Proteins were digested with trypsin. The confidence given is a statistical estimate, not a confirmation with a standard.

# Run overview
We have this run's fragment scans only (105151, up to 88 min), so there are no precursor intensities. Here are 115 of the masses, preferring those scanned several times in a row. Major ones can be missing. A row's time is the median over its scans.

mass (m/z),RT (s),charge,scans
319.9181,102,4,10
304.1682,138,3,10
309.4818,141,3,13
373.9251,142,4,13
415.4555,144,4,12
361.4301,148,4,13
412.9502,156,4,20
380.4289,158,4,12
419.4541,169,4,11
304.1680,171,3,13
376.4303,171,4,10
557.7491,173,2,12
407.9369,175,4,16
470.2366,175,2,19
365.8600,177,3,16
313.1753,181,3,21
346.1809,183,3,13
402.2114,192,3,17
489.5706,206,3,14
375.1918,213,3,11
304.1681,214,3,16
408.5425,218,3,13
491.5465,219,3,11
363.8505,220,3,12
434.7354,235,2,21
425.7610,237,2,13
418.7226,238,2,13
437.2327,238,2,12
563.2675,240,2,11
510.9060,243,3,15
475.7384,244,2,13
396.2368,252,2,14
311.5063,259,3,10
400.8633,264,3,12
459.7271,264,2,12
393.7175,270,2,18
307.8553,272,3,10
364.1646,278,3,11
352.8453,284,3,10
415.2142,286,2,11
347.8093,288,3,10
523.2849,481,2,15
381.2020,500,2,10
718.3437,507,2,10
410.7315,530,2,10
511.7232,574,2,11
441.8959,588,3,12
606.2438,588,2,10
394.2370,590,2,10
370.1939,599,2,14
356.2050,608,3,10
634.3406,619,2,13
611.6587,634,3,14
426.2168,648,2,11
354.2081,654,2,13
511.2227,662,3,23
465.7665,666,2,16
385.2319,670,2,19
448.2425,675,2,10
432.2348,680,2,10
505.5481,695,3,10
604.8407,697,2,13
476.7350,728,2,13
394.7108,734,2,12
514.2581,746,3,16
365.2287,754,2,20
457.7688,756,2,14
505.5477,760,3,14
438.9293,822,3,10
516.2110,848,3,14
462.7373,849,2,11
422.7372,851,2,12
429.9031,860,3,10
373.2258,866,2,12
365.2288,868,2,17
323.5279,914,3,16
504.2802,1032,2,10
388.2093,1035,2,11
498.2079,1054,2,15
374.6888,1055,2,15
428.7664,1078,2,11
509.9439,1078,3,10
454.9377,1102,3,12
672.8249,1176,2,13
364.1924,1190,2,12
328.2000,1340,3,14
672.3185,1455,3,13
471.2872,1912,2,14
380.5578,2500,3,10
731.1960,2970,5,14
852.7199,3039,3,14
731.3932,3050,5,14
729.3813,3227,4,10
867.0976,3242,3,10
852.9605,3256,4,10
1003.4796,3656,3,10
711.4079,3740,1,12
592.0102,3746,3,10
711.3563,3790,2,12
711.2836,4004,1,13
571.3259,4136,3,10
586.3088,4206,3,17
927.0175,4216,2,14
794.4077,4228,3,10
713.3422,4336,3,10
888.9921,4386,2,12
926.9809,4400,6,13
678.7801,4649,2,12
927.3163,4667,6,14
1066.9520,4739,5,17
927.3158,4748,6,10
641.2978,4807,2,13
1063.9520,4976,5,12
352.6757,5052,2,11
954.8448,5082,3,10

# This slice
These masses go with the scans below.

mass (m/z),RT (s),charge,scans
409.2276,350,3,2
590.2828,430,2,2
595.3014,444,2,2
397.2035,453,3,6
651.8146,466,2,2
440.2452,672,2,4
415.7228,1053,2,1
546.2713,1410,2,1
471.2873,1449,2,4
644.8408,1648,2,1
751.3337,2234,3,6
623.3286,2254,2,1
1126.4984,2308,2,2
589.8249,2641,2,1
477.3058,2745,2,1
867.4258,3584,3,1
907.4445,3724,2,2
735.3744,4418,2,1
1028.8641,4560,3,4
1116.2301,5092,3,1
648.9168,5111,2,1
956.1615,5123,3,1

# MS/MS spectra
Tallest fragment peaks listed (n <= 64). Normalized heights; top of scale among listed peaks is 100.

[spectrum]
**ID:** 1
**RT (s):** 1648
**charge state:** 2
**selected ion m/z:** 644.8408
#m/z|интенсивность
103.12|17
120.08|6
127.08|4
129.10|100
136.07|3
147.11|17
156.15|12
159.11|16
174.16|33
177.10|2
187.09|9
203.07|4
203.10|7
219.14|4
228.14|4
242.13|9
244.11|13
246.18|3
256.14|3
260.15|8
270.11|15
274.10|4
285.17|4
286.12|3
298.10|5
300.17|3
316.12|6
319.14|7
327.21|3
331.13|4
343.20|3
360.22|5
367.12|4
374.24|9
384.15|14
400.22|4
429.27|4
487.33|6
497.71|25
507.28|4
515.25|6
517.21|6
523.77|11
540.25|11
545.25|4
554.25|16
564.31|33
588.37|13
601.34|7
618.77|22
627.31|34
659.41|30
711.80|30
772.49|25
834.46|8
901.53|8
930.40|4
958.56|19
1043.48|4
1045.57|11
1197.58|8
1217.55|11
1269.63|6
Fragment assignments: 659.41 (y6), 772.49 (y7), 958.56 (y9), 147.11 (y1), 588.37 (y5), 374.24 (y3), 901.53 (y8), 487.33 (y4), 331.13 (b4)
Interpretation: AGDSGEIATLNIK
Probability: 0.99
Could also be: none found

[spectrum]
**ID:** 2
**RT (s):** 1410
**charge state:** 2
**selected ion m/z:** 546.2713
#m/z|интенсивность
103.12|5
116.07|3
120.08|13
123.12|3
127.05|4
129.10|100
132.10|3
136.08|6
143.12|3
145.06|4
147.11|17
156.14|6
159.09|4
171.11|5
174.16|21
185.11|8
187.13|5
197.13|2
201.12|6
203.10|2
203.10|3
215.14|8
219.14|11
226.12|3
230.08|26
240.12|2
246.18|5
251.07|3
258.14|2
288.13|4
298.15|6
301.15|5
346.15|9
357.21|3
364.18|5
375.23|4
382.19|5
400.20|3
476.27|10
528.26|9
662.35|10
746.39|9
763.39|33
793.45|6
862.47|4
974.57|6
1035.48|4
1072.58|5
Fragment assignments: 129.10 (y1-H2O), 763.39 (y6), 230.08 (b3), 147.11 (y1), 662.35 (y5), 476.27 (y4), 746.39 (y6-NH3), 246.18 (y2), 862.47 (y7), 145.06 (a2), 375.23 (y3), 357.21 (y3-H2O), 258.14 (internal-GVT)
Interpretation: DGGVTWTEVK
Probability: 0.99
Could also be: none found

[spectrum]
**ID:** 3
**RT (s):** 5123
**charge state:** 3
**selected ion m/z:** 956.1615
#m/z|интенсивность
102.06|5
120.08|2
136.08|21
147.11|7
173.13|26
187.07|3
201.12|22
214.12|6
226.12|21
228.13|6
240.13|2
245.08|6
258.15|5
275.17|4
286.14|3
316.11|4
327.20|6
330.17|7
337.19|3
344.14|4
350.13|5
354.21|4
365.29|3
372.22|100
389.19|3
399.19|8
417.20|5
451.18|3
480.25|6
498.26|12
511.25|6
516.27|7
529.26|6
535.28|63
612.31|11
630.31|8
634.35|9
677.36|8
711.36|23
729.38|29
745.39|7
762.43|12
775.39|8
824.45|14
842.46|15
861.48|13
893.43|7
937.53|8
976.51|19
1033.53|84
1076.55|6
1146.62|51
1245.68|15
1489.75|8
Fragment assignments: 372.22 (y3), 1033.53 (y9), 535.28 (y4), 1146.62 (y10), 729.38 (b7), 173.13 (a2), 711.36 (b7-H2O), 201.12 (b2), 226.12 (internal-PQ), 136.08 (immonium Y), 976.51 (y8), 842.46 (b8), 1245.68 (y11), 824.45 (b8-H2O), 861.48 (y7), 498.26 (b5-H2O), 634.35 (y5), 937.53 (b9-H2O), 399.19 (b4-H2O), 1489.75 (y13), 630.31 (b6), 516.27 (b5), 147.11 (y1), 330.17 (b3), 480.25 (y8-NH3++), 245.08 (internal-DE), 327.20 (internal-NVI), 214.12 (internal-VN), 228.13 (internal-VQ), 258.15 (y2-NH3), 350.13 (internal-YAD), 417.20 (b4), 102.06 (immonium E), 354.21 (y3-H2O), 316.11 (internal-ADE), 344.14 (internal-DEV), 275.17 (y2), 451.18 (internal-TYAD), 187.07 (internal-AD), 389.19 (internal-YPQ)
Interpretation: TVESVNVIISTYADEVLGDVQVYPQK
Probability: 0.99
Could also be: none found

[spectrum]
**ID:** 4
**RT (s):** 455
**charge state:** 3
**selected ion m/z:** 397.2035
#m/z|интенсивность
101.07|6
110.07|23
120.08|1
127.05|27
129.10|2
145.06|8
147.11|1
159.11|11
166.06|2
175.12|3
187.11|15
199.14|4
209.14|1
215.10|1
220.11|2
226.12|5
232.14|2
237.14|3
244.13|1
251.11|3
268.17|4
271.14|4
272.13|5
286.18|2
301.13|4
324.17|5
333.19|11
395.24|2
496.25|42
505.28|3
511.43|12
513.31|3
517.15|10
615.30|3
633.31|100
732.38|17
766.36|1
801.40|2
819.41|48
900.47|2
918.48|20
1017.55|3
Fragment assignments: 633.31 (y5), 819.41 (y7), 496.25 (y4), 110.07 (immonium H), 918.48 (y8), 732.38 (y6), 187.11 (internal-VS), 159.11 (internal-VS-CO), 333.19 (y3), 145.06 (a2), 324.17 (internal-SVH), 268.17 (internal-VVS-H2O), 301.13 (internal-HY), 199.14 (internal-VV), 175.12 (y1), 237.14 (internal-VH), 615.30 (y5-H2O), 1017.55 (y9), 232.14 (y2), 900.47 (y8-H2O), 286.18 (internal-VVS), 801.40 (y7-H2O), 209.14 (internal-VH-CO), 215.10 (internal-DV), 244.13 (a3)
Interpretation: GDVVSVHYTGR
Probability: 0.99
Could also be: none found

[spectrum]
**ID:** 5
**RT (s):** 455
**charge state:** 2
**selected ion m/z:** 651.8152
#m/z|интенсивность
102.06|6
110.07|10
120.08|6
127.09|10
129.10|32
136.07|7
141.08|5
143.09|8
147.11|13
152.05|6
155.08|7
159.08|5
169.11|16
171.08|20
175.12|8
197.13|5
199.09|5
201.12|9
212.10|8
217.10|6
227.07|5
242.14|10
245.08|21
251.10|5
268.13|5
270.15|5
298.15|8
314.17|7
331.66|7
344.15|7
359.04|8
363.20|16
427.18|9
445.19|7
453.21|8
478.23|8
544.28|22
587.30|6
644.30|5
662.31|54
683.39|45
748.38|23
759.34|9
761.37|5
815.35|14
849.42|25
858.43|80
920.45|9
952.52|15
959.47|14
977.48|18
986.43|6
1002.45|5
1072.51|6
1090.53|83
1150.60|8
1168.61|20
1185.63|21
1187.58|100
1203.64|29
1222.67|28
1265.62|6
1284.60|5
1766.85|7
Fragment assignments: 858.43 (y8), 662.31 (y6), 245.08 (b2), 363.20 (y3), 959.47 (y9), 427.18 (b4-H2O), 478.23 (y4), 175.12 (y1), 344.15 (b3), 445.19 (b4), 331.66 (y6++), 102.06 (a1), 587.30 (y11++), 644.30 (y6-H2O), 761.37 (y7), 227.07 (b2-H2O)
Interpretation: EDVTPVPSDSTR
Probability: 0.99
Could also be: none found

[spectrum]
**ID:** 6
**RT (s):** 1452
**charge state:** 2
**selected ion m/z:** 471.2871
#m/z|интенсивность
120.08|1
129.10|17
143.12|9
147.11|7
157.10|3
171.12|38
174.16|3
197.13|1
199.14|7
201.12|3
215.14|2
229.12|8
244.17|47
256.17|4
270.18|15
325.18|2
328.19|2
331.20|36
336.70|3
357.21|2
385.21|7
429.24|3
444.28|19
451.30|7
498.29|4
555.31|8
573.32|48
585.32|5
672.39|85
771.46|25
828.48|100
Fragment assignments: 828.48 (y8), 672.39 (y6), 573.32 (y5), 244.17 (y2), 331.20 (y3), 771.46 (y7), 444.28 (y4), 129.10 (y1-H2O), 270.18 (b3), 143.12 (a2), 229.12 (internal-VE), 555.31 (y5-H2O), 385.21 (internal-GVVE), 147.11 (y1), 199.14 (internal-VV), 256.17 (internal-GVV), 498.29 (b5), 201.12 (internal-IS), 157.10 (internal-GV), 336.70 (y6++), 429.24 (internal-VEIS), 328.19 (y6-NH3++)
Interpretation: LGVVEISPK
Probability: 0.80
Could also be: IGVVEISPK (confidence 0.20)

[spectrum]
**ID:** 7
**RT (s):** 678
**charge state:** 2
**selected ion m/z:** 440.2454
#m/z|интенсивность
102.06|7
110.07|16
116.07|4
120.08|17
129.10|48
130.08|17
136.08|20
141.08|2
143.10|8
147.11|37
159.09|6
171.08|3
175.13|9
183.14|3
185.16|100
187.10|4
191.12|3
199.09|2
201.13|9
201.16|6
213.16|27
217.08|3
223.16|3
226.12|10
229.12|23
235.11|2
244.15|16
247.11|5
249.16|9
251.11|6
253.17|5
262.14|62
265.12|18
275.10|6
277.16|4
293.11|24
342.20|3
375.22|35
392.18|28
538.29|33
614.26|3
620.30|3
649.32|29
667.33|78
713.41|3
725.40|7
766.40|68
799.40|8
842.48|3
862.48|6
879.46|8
Fragment assignments: 185.16 (a2), 667.33 (y5), 766.40 (y6), 262.14 (y2), 147.11 (y1), 375.22 (y3), 538.29 (y4), 649.32 (y5-H2O), 392.18 (internal-VEY), 213.16 (b2), 293.11 (internal-EY), 229.12 (internal-VE), 136.08 (immonium Y), 265.12 (internal-EY-CO), 249.16 (internal-YI-CO), 102.06 (immonium E), 275.10 (internal-EY-H2O), 277.16 (internal-YI), 342.20 (b3)
Interpretation: IVEYIDK
Probability: 0.99
Could also be: none found

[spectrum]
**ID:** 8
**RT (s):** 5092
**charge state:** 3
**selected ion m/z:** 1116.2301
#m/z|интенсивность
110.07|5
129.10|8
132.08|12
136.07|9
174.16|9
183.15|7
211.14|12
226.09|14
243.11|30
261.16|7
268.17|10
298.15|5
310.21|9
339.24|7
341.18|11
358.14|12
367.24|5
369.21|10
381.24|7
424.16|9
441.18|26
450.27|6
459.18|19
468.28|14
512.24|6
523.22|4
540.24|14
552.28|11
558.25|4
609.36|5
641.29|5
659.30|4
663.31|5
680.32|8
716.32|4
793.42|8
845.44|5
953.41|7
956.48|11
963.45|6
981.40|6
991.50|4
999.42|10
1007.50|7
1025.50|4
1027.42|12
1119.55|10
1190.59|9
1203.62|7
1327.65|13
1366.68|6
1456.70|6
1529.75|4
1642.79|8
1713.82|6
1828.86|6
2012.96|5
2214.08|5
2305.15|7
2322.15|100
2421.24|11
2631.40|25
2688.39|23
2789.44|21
Fragment assignments: 2322.15 (y19), 243.11 (b2), 441.18 (b4-H2O), 2631.40 (y22), 2688.39 (y23), 2789.44 (y24), 459.18 (b4), 226.09 (b2-NH3), 540.24 (b5-H2O), 1327.65 (y10), 358.14 (b3), 211.14 (internal-PL), 2421.24 (y20), 956.48 (y7), 552.28 (y4), 369.21 (internal-TGPL), 268.17 (internal-GPL), 1119.55 (y8), 310.21 (internal-PLV), 1190.59 (y9), 136.07 (immonium Y), 129.10 (y1-H2O), 793.42 (y6), 1642.79 (y12), 2305.15 (y19-NH3), 261.16 (y2), 1713.82 (y13), 1456.70 (y11), 1828.86 (y14), 641.29 (b6-H2O), 110.07 (immonium H), 367.24 (internal-GPLV), 663.31 (y5-NH3), 609.36 (internal-PLVAID), 2012.96 (y16), 659.30 (b6), 558.25 (b5), 716.32 (b7)
Interpretation: NQDTVTGPLVPLVAIDAWEHAYYLQYQNK
Probability: 0.99
Could also be: none found

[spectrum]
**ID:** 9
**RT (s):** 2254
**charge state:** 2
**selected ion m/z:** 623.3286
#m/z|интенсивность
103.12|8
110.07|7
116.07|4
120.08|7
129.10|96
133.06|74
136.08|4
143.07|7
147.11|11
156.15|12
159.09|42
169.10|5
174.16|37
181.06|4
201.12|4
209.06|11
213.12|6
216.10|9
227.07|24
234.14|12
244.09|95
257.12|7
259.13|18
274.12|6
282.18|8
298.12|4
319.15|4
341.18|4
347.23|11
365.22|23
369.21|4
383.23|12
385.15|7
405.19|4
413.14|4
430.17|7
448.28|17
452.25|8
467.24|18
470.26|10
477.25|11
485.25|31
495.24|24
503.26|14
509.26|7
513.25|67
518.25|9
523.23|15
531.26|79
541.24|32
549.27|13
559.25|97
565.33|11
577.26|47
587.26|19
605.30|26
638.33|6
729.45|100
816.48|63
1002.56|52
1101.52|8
Fragment assignments: 729.45 (y7), 244.09 (b2), 816.48 (y8), 1002.56 (y9), 159.09 (immonium W), 227.07 (b2-NH3), 365.22 (y7++), 448.28 (y4), 234.14 (y2), 383.23 (internal-PALT), 147.11 (y1), 347.23 (y3), 216.10 (a2), 282.18 (internal-PAL), 430.17 (b3), 413.14 (b3-NH3)
Interpretation: DQWSPALTLSK
Probability: 0.50
Could also be: DQWSPALTISK (confidence 0.50)

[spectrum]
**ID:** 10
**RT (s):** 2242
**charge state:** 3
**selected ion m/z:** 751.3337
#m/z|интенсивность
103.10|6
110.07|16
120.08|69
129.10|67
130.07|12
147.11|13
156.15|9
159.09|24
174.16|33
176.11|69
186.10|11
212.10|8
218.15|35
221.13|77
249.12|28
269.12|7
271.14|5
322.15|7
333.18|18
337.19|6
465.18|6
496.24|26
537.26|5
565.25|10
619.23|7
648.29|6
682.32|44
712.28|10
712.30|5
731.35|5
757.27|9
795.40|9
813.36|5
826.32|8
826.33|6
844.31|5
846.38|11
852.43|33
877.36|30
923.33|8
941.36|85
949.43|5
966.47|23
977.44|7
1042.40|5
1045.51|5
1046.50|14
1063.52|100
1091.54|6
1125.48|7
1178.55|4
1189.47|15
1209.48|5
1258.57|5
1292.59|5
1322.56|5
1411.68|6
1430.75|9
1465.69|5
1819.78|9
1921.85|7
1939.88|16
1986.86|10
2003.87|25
Fragment assignments: 1063.52 (y9), 221.13 (a2), 120.08 (immonium F), 129.10 (y1-H2O), 682.32 (y5), 218.15 (y2), 852.43 (y7), 249.12 (b2), 496.24 (y4), 2003.87 (y17), 159.09 (immonium W), 966.47 (y8), 333.18 (y3), 1939.88 (y17-CH4SO), 110.07 (immonium H), 1189.47 (b10), 1046.50 (y9-NH3), 147.11 (y1), 1986.86 (y17-NH3), 565.25 (internal-PSHGW), 1819.78 (y15), 795.40 (y6), 212.10 (internal-PN), 1125.48 (b10-CH4SO), 322.15 (internal-PSH), 269.12 (internal-PNG), 465.18 (internal-WYD), 949.43 (y8-NH3), 731.35 (internal-PNGLWY), 1045.51 (y9-H2O), 1292.59 (y11), 813.36 (b7), 1178.55 (y10)
Interpretation: FTPSHGWM(+15.99)NDPNGLWYDAK
Probability: 0.98
Could also be: none found

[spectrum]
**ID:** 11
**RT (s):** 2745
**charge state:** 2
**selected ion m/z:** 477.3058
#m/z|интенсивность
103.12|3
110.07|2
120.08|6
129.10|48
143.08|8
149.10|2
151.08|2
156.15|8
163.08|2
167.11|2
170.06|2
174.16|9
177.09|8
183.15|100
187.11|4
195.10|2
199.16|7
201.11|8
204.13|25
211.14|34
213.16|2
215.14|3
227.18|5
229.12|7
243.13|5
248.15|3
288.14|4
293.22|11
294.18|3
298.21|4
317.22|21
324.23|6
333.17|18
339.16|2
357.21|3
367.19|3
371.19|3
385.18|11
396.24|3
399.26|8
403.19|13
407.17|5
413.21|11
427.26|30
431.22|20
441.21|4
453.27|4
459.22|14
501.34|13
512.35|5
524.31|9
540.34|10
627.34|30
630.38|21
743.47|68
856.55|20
Fragment assignments: 183.15 (a2), 743.47 (y7), 129.10 (y1-H2O), 211.14 (b2), 427.26 (internal-IIEA), 204.13 (y2), 630.38 (y6), 317.22 (y3), 856.55 (y8), 501.34 (y5), 524.31 (b5), 324.23 (b3), 243.13 (internal-IE), 227.18 (internal-II), 453.27 (b4), 298.21 (internal-ALI), 187.11 (y2-NH3), 215.14 (internal-IE-CO)
Interpretation: PIIEALIGK
Probability: 0.90
Could also be: none found

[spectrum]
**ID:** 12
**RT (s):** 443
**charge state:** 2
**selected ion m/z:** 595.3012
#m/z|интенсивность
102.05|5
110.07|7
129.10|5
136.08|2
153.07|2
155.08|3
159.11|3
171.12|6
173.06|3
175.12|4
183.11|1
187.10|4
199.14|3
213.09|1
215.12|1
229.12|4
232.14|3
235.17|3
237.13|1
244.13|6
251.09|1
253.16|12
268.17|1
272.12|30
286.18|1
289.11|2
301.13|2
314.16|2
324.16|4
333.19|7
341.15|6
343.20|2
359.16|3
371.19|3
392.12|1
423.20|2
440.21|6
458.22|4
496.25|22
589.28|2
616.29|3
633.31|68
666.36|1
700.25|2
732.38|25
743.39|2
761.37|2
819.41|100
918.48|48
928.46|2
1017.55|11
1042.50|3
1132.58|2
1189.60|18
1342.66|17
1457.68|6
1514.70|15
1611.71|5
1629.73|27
Same neutral mass as scan 4, at another charge and at about the same time. Recurring here: that scan's y1, y3, y4, y5, y6, y7, y8 and y9.
Fragment assignments: 819.41 (y7), 633.31 (y5), 918.48 (y8), 272.12 (b3), 732.38 (y6), 496.25 (y4), 1189.60 (prec), 1017.55 (y9), 333.19 (y3), 110.07 (immonium H), 440.21 (b5-H2O), 244.13 (a3), 175.12 (y1), 458.22 (b5), 173.06 (b2), 371.19 (b4), 616.29 (y5-NH3), 301.13 (internal-HY), 136.08 (immonium Y), 1132.58 (y10), 268.17 (internal-VVS-H2O), 237.13 (internal-VH), 286.18 (internal-VVS)
Interpretation: GDVVSVHYTGR
Probability: 0.99
Could also be: none found

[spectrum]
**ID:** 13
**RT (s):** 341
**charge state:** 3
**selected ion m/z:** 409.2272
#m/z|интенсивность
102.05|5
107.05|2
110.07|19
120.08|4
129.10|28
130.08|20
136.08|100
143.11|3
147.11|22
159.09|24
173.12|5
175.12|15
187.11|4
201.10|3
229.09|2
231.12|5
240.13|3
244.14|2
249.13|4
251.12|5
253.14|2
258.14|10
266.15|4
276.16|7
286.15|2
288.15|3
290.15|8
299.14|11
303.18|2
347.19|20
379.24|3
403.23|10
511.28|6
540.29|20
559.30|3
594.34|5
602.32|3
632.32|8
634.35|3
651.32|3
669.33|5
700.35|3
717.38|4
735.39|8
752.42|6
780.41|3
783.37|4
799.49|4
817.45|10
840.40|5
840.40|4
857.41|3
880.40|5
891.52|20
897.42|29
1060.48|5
Fragment assignments: 159.09 (immonium W), 540.29 (b9++), 347.19 (y3), 110.07 (immonium H), 258.14 (y2-H2O), 276.16 (y2), 752.42 (a6), 102.05 (immonium E), 594.34 (b5), 780.41 (b6), 379.24 (b3)
Interpretation: KHINTWVAEK
Probability: 0.75
Could also be: anything else (confidence 0.25)

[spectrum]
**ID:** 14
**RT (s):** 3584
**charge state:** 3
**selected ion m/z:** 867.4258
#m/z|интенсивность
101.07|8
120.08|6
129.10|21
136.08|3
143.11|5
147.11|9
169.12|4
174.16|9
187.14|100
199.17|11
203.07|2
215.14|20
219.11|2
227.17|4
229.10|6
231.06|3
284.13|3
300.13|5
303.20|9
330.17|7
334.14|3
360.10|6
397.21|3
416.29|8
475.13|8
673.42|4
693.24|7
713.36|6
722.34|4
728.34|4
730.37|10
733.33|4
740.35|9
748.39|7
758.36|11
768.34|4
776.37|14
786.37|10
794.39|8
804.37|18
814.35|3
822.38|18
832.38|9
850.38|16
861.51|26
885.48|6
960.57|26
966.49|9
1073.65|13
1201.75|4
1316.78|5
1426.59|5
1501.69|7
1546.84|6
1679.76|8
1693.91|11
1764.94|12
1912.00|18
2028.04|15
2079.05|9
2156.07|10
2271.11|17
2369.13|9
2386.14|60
Fragment assignments: 187.14 (a2), 2386.14 (y22), 861.51 (y9), 960.57 (y10), 129.10 (y1-H2O), 215.14 (b2), 1912.00 (y18), 2271.11 (y21), 1073.65 (y11), 1764.94 (y17), 1693.91 (y16), 2156.07 (y20), 2369.13 (y22-NH3), 147.11 (y1), 303.20 (y3), 416.29 (y4), 475.13 (internal-DDED), 330.17 (b3), 120.08 (immonium F), 1546.84 (y15), 360.10 (internal-DDE), 1316.78 (y13), 1201.75 (y12), 673.42 (y7), 231.06 (internal-DD), 334.14 (internal-DFA), 219.11 (internal-FA), 203.07 (internal-DD-CO)
Interpretation: TLDDEDFAFDDDKIVSTASVLGVK
Probability: 0.99
Could also be: none found

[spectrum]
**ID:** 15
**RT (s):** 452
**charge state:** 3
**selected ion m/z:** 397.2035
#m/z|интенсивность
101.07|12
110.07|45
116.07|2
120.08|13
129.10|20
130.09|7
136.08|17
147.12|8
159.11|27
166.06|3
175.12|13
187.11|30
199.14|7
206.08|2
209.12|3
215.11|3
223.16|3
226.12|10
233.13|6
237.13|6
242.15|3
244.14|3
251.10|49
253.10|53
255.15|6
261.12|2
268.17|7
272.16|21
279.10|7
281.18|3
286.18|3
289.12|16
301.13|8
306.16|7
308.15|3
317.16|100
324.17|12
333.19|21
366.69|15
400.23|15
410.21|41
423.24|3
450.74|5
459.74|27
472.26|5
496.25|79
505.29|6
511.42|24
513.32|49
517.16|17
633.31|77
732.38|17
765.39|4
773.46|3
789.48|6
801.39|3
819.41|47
Same precursor as scan 4 and at about the same time. Recurring here: scan 4's y1, y3, y4, y5, y6 and y7.
Fragment assignments: 317.16 (y5++), 496.25 (y4), 633.31 (y5), 819.41 (y7), 110.07 (immonium H), 410.21 (y7++), 459.74 (y8++), 333.19 (y3), 732.38 (y6), 136.08 (immonium Y), 366.69 (y6++), 175.12 (y1), 324.17 (internal-SVH), 301.13 (internal-HY), 268.17 (internal-VVS-H2O), 306.16 (internal-SVH-H2O), 237.13 (internal-VH), 450.74 (y8-H2O++), 423.24 (internal-VSVH), 286.18 (internal-VVS), 215.11 (y2-NH3), 308.15 (y5-H2O++)
Interpretation: GDVVSVHYTGR
Probability: 0.99
Could also be: none found

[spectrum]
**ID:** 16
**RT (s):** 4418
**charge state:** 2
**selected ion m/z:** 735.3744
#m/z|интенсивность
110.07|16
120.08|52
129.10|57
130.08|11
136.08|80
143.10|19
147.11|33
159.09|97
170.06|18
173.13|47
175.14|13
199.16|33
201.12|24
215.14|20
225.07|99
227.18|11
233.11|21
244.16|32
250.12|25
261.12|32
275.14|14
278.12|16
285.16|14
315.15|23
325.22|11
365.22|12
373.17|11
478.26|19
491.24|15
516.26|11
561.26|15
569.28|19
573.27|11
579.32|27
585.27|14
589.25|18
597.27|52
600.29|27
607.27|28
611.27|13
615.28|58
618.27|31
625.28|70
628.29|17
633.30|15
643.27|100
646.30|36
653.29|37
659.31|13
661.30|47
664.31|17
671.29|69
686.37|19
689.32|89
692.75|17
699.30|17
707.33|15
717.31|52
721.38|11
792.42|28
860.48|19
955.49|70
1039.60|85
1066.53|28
Fragment assignments: 159.09 (immonium W), 136.08 (immonium Y), 955.49 (y8), 129.10 (y1-H2O), 120.08 (immonium F), 173.13 (a2), 661.30 (b5-NH3), 147.11 (y1), 1066.53 (y9-NH3), 792.42 (y7), 201.12 (b2), 365.22 (y3)
Interpretation: SLWQYAQDLFAK
Probability: 0.99
Could also be: none found

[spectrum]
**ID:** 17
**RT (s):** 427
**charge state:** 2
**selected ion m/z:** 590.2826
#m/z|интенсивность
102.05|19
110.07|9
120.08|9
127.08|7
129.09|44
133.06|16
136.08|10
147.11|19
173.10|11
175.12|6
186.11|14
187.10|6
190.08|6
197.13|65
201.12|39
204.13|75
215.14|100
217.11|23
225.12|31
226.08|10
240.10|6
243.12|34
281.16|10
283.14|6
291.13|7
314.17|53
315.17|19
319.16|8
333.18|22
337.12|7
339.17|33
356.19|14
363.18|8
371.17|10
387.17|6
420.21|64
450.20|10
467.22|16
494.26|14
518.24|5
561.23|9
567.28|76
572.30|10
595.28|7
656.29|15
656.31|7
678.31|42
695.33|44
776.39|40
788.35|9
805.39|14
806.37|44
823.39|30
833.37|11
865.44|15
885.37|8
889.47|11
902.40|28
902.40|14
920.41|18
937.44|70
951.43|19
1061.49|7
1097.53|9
Fragment assignments: 215.14 (a2), 567.28 (y5), 204.13 (y2), 937.44 (y8), 420.21 (y4), 695.33 (y6), 806.37 (y7-NH3), 678.31 (y6-NH3), 339.17 (b3-H2O), 823.39 (y7), 333.18 (y3), 315.17 (y3-H2O), 147.11 (y1), 102.05 (a1), 920.41 (y8-NH3), 467.22 (b4-H2O), 805.39 (y7-H2O), 356.19 (internal-LNQ), 371.17 (internal-NQQ), 120.08 (immonium F), 595.28 (b5-H2O), 518.24 (internal-NQQF)
Interpretation: ELNQQFSEGK
Probability: 0.99
Could also be: none found

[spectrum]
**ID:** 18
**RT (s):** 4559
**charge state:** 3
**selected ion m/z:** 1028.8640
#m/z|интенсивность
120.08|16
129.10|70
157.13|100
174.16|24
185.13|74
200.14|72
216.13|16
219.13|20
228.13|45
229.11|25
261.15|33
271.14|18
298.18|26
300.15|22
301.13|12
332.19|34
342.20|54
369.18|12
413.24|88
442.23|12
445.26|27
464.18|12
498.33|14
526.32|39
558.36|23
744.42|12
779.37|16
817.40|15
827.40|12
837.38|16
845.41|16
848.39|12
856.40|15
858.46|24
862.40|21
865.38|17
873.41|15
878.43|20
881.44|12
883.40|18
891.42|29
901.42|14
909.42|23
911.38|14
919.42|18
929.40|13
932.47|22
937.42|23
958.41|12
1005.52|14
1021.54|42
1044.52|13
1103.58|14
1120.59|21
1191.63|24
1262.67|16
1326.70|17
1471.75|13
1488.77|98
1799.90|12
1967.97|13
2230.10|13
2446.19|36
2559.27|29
Fragment assignments: 157.13 (a2), 1488.77 (y14), 413.24 (b4), 185.13 (b2), 129.10 (y1-H2O), 1021.54 (y9), 526.32 (b5), 2446.19 (y22), 261.15 (y2), 2559.27 (y23), 858.46 (y8), 1191.63 (y11), 558.36 (y5), 1120.59 (y10), 120.08 (immonium F), 216.13 (internal-SK), 1262.67 (y12), 498.33 (a5), 1103.58 (y10-NH3), 1967.97 (y18), 2230.10 (y20), 1471.75 (y14-NH3), 369.18 (internal-PEAA), 744.42 (y7), 442.23 (internal-SKPE), 464.18 (internal-YNAD)
Interpretation: AIIDLLESDFYTSKPEAAVYNADLLANK
Probability: 0.99
Could also be: none found

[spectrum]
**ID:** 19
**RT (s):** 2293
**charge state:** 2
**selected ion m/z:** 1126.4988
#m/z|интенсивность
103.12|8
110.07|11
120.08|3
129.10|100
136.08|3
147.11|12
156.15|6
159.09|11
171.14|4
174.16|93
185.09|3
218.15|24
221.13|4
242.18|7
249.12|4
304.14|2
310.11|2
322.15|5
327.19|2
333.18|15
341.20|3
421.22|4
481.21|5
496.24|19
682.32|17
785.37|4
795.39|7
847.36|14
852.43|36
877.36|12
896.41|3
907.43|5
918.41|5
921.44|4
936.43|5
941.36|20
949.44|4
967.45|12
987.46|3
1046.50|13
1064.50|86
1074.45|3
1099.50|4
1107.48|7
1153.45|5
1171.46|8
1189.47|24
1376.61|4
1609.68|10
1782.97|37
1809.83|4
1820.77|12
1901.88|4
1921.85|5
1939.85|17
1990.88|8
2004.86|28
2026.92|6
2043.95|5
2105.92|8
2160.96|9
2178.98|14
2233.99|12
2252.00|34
Same neutral mass as scan 10, in a different charge state. Shared peaks include scan 10's b2, b10, y1, y2, y3, y4, y5 and y7.
Fragment assignments: 129.10 (y1-H2O), 852.43 (y7), 2252.00 (prec), 218.15 (y2), 1189.47 (b10), 496.24 (y4), 682.32 (y5), 333.18 (y3), 1046.50 (y9-NH3), 147.11 (y1), 159.09 (immonium W), 110.07 (immonium H), 1171.46 (b10-H2O), 322.15 (internal-PSH), 221.13 (a2), 249.12 (b2), 949.44 (y8-NH3), 1074.45 (b9), 896.41 (b8-CH4SO), 120.08 (immonium F), 136.08 (immonium Y), 304.14 (internal-PSH-H2O)
Interpretation: FTPSHGWM(+15.99)NDPNGLWYDAK
Probability: 0.95
Could also be: none found

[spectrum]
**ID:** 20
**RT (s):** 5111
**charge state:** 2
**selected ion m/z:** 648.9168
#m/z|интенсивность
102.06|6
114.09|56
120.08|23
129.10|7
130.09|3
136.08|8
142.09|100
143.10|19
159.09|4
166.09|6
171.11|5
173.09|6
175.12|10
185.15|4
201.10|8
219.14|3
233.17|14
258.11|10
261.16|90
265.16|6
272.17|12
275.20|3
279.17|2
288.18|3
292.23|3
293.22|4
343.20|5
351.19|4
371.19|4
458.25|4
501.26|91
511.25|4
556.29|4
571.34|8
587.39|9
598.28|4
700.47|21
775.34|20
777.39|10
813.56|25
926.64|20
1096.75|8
Fragment assignments: 813.56 (y7), 700.47 (y6), 926.64 (y8), 175.12 (y1), 258.11 (b3), 587.39 (y5), 1096.75 (y10), 173.09 (a2), 343.20 (a4), 371.19 (b4)
Interpretation: AEGLLILVSIIR
Probability: 0.98
Could also be: none found

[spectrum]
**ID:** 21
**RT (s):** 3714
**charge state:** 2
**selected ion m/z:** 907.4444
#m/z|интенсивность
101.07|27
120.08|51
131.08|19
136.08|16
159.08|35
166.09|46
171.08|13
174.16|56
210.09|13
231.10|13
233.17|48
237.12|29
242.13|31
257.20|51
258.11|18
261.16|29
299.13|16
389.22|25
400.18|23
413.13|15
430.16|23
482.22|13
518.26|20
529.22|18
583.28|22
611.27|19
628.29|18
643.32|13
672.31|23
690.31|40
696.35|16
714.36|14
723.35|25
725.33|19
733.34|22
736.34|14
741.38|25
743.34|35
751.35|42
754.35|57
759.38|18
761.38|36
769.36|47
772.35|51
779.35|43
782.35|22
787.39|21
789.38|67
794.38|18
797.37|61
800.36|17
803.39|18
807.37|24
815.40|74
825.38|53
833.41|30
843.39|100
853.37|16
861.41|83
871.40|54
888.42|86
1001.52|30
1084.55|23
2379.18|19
Fragment assignments: 789.38 (b7), 772.35 (b7-NH3), 120.08 (immonium F), 233.17 (a2), 166.09 (y1), 690.31 (b6), 761.38 (a7), 261.16 (b2), 237.12 (y2), 101.07 (immonium Q), 389.22 (b3), 430.16 (internal-QEGD), 672.31 (b6-H2O), 583.28 (y6), 518.26 (b4), 482.22 (y5)
Interpretation: FLQEGDVIISETGTSAF
Probability: 0.99
Could also be: none found

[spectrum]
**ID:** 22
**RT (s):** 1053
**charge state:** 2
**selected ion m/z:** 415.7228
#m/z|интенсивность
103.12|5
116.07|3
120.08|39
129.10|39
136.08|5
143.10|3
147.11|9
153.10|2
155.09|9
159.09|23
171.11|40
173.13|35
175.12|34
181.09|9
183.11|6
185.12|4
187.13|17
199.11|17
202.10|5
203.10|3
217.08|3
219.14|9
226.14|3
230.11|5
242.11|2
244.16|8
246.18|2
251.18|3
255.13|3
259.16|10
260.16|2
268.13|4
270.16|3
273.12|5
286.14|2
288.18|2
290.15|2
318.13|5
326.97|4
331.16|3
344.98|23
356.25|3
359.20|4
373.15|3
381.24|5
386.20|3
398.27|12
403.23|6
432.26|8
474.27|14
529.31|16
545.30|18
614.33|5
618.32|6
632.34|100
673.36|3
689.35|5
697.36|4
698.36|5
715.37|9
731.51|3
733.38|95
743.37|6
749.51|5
Fragment assignments: 632.34 (y6), 733.38 (y7), 175.12 (y1), 545.30 (y5), 474.27 (y4), 715.37 (y7-H2O), 403.23 (y3), 273.12 (y2-NH3), 230.11 (internal-SAA), 614.33 (y6-H2O), 268.13 (b3-H2O), 331.16 (internal-TSAA), 386.20 (y3-NH3), 290.15 (y2), 286.14 (b3)
Interpretation: PTSAAIDR
Probability: 0.99
Could also be: none found

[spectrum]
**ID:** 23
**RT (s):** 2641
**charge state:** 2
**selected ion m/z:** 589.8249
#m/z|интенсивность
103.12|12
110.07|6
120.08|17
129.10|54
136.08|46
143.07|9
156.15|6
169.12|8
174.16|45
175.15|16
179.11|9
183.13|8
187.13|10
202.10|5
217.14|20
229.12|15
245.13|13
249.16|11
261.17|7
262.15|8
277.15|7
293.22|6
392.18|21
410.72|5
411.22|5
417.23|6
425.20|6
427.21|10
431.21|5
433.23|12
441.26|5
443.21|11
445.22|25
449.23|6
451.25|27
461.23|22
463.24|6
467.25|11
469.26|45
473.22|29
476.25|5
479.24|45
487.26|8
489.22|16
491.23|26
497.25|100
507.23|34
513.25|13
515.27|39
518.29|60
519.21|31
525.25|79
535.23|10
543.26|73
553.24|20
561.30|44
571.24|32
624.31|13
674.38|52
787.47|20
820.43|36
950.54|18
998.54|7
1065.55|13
Fragment assignments: 674.38 (y6), 136.08 (immonium Y), 561.30 (y5), 392.18 (b3), 787.47 (y7), 950.54 (y8), 229.12 (b2), 1065.55 (y9), 262.15 (y2), 487.26 (b4-H2O)
Interpretation: IDYIIGLESR
Probability: 0.99
Could also be: none found

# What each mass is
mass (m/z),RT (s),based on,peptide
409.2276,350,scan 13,KHINTWVAEK (uncertain)
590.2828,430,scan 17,ELNQQFSEGK
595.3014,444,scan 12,GDVVSVHYTGR
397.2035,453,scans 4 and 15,GDVVSVHYTGR
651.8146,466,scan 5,EDVTPVPSDSTR
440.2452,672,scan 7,IVEYIDK
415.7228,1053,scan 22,PTSAAIDR
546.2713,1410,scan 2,DGGVTWTEVK
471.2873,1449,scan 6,LGVVEISPK (I or L uncertain)
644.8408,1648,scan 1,AGDSGEIATLNIK
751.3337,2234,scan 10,FTPSHGWM(+15.99)NDPNGLWYDAK
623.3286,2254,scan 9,DQWSPALTLSK (I or L uncertain)
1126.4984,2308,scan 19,FTPSHGWM(+15.99)NDPNGLWYDAK
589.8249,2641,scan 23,IDYIIGLESR
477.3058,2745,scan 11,PIIEALIGK
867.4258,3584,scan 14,TLDDEDFAFDDDKIVSTASVLGVK
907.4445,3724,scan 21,FLQEGDVIISETGTSAF
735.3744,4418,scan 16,SLWQYAQDLFAK
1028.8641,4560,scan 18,AIIDLLESDFYTSKPEAAVYNADLLANK
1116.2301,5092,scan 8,NQDTVTGPLVPLVAIDAWEHAYYLQYQNK
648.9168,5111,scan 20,AEGLLILVSIIR
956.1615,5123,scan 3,TVESVNVIISTYADEVLGDVQVYPQK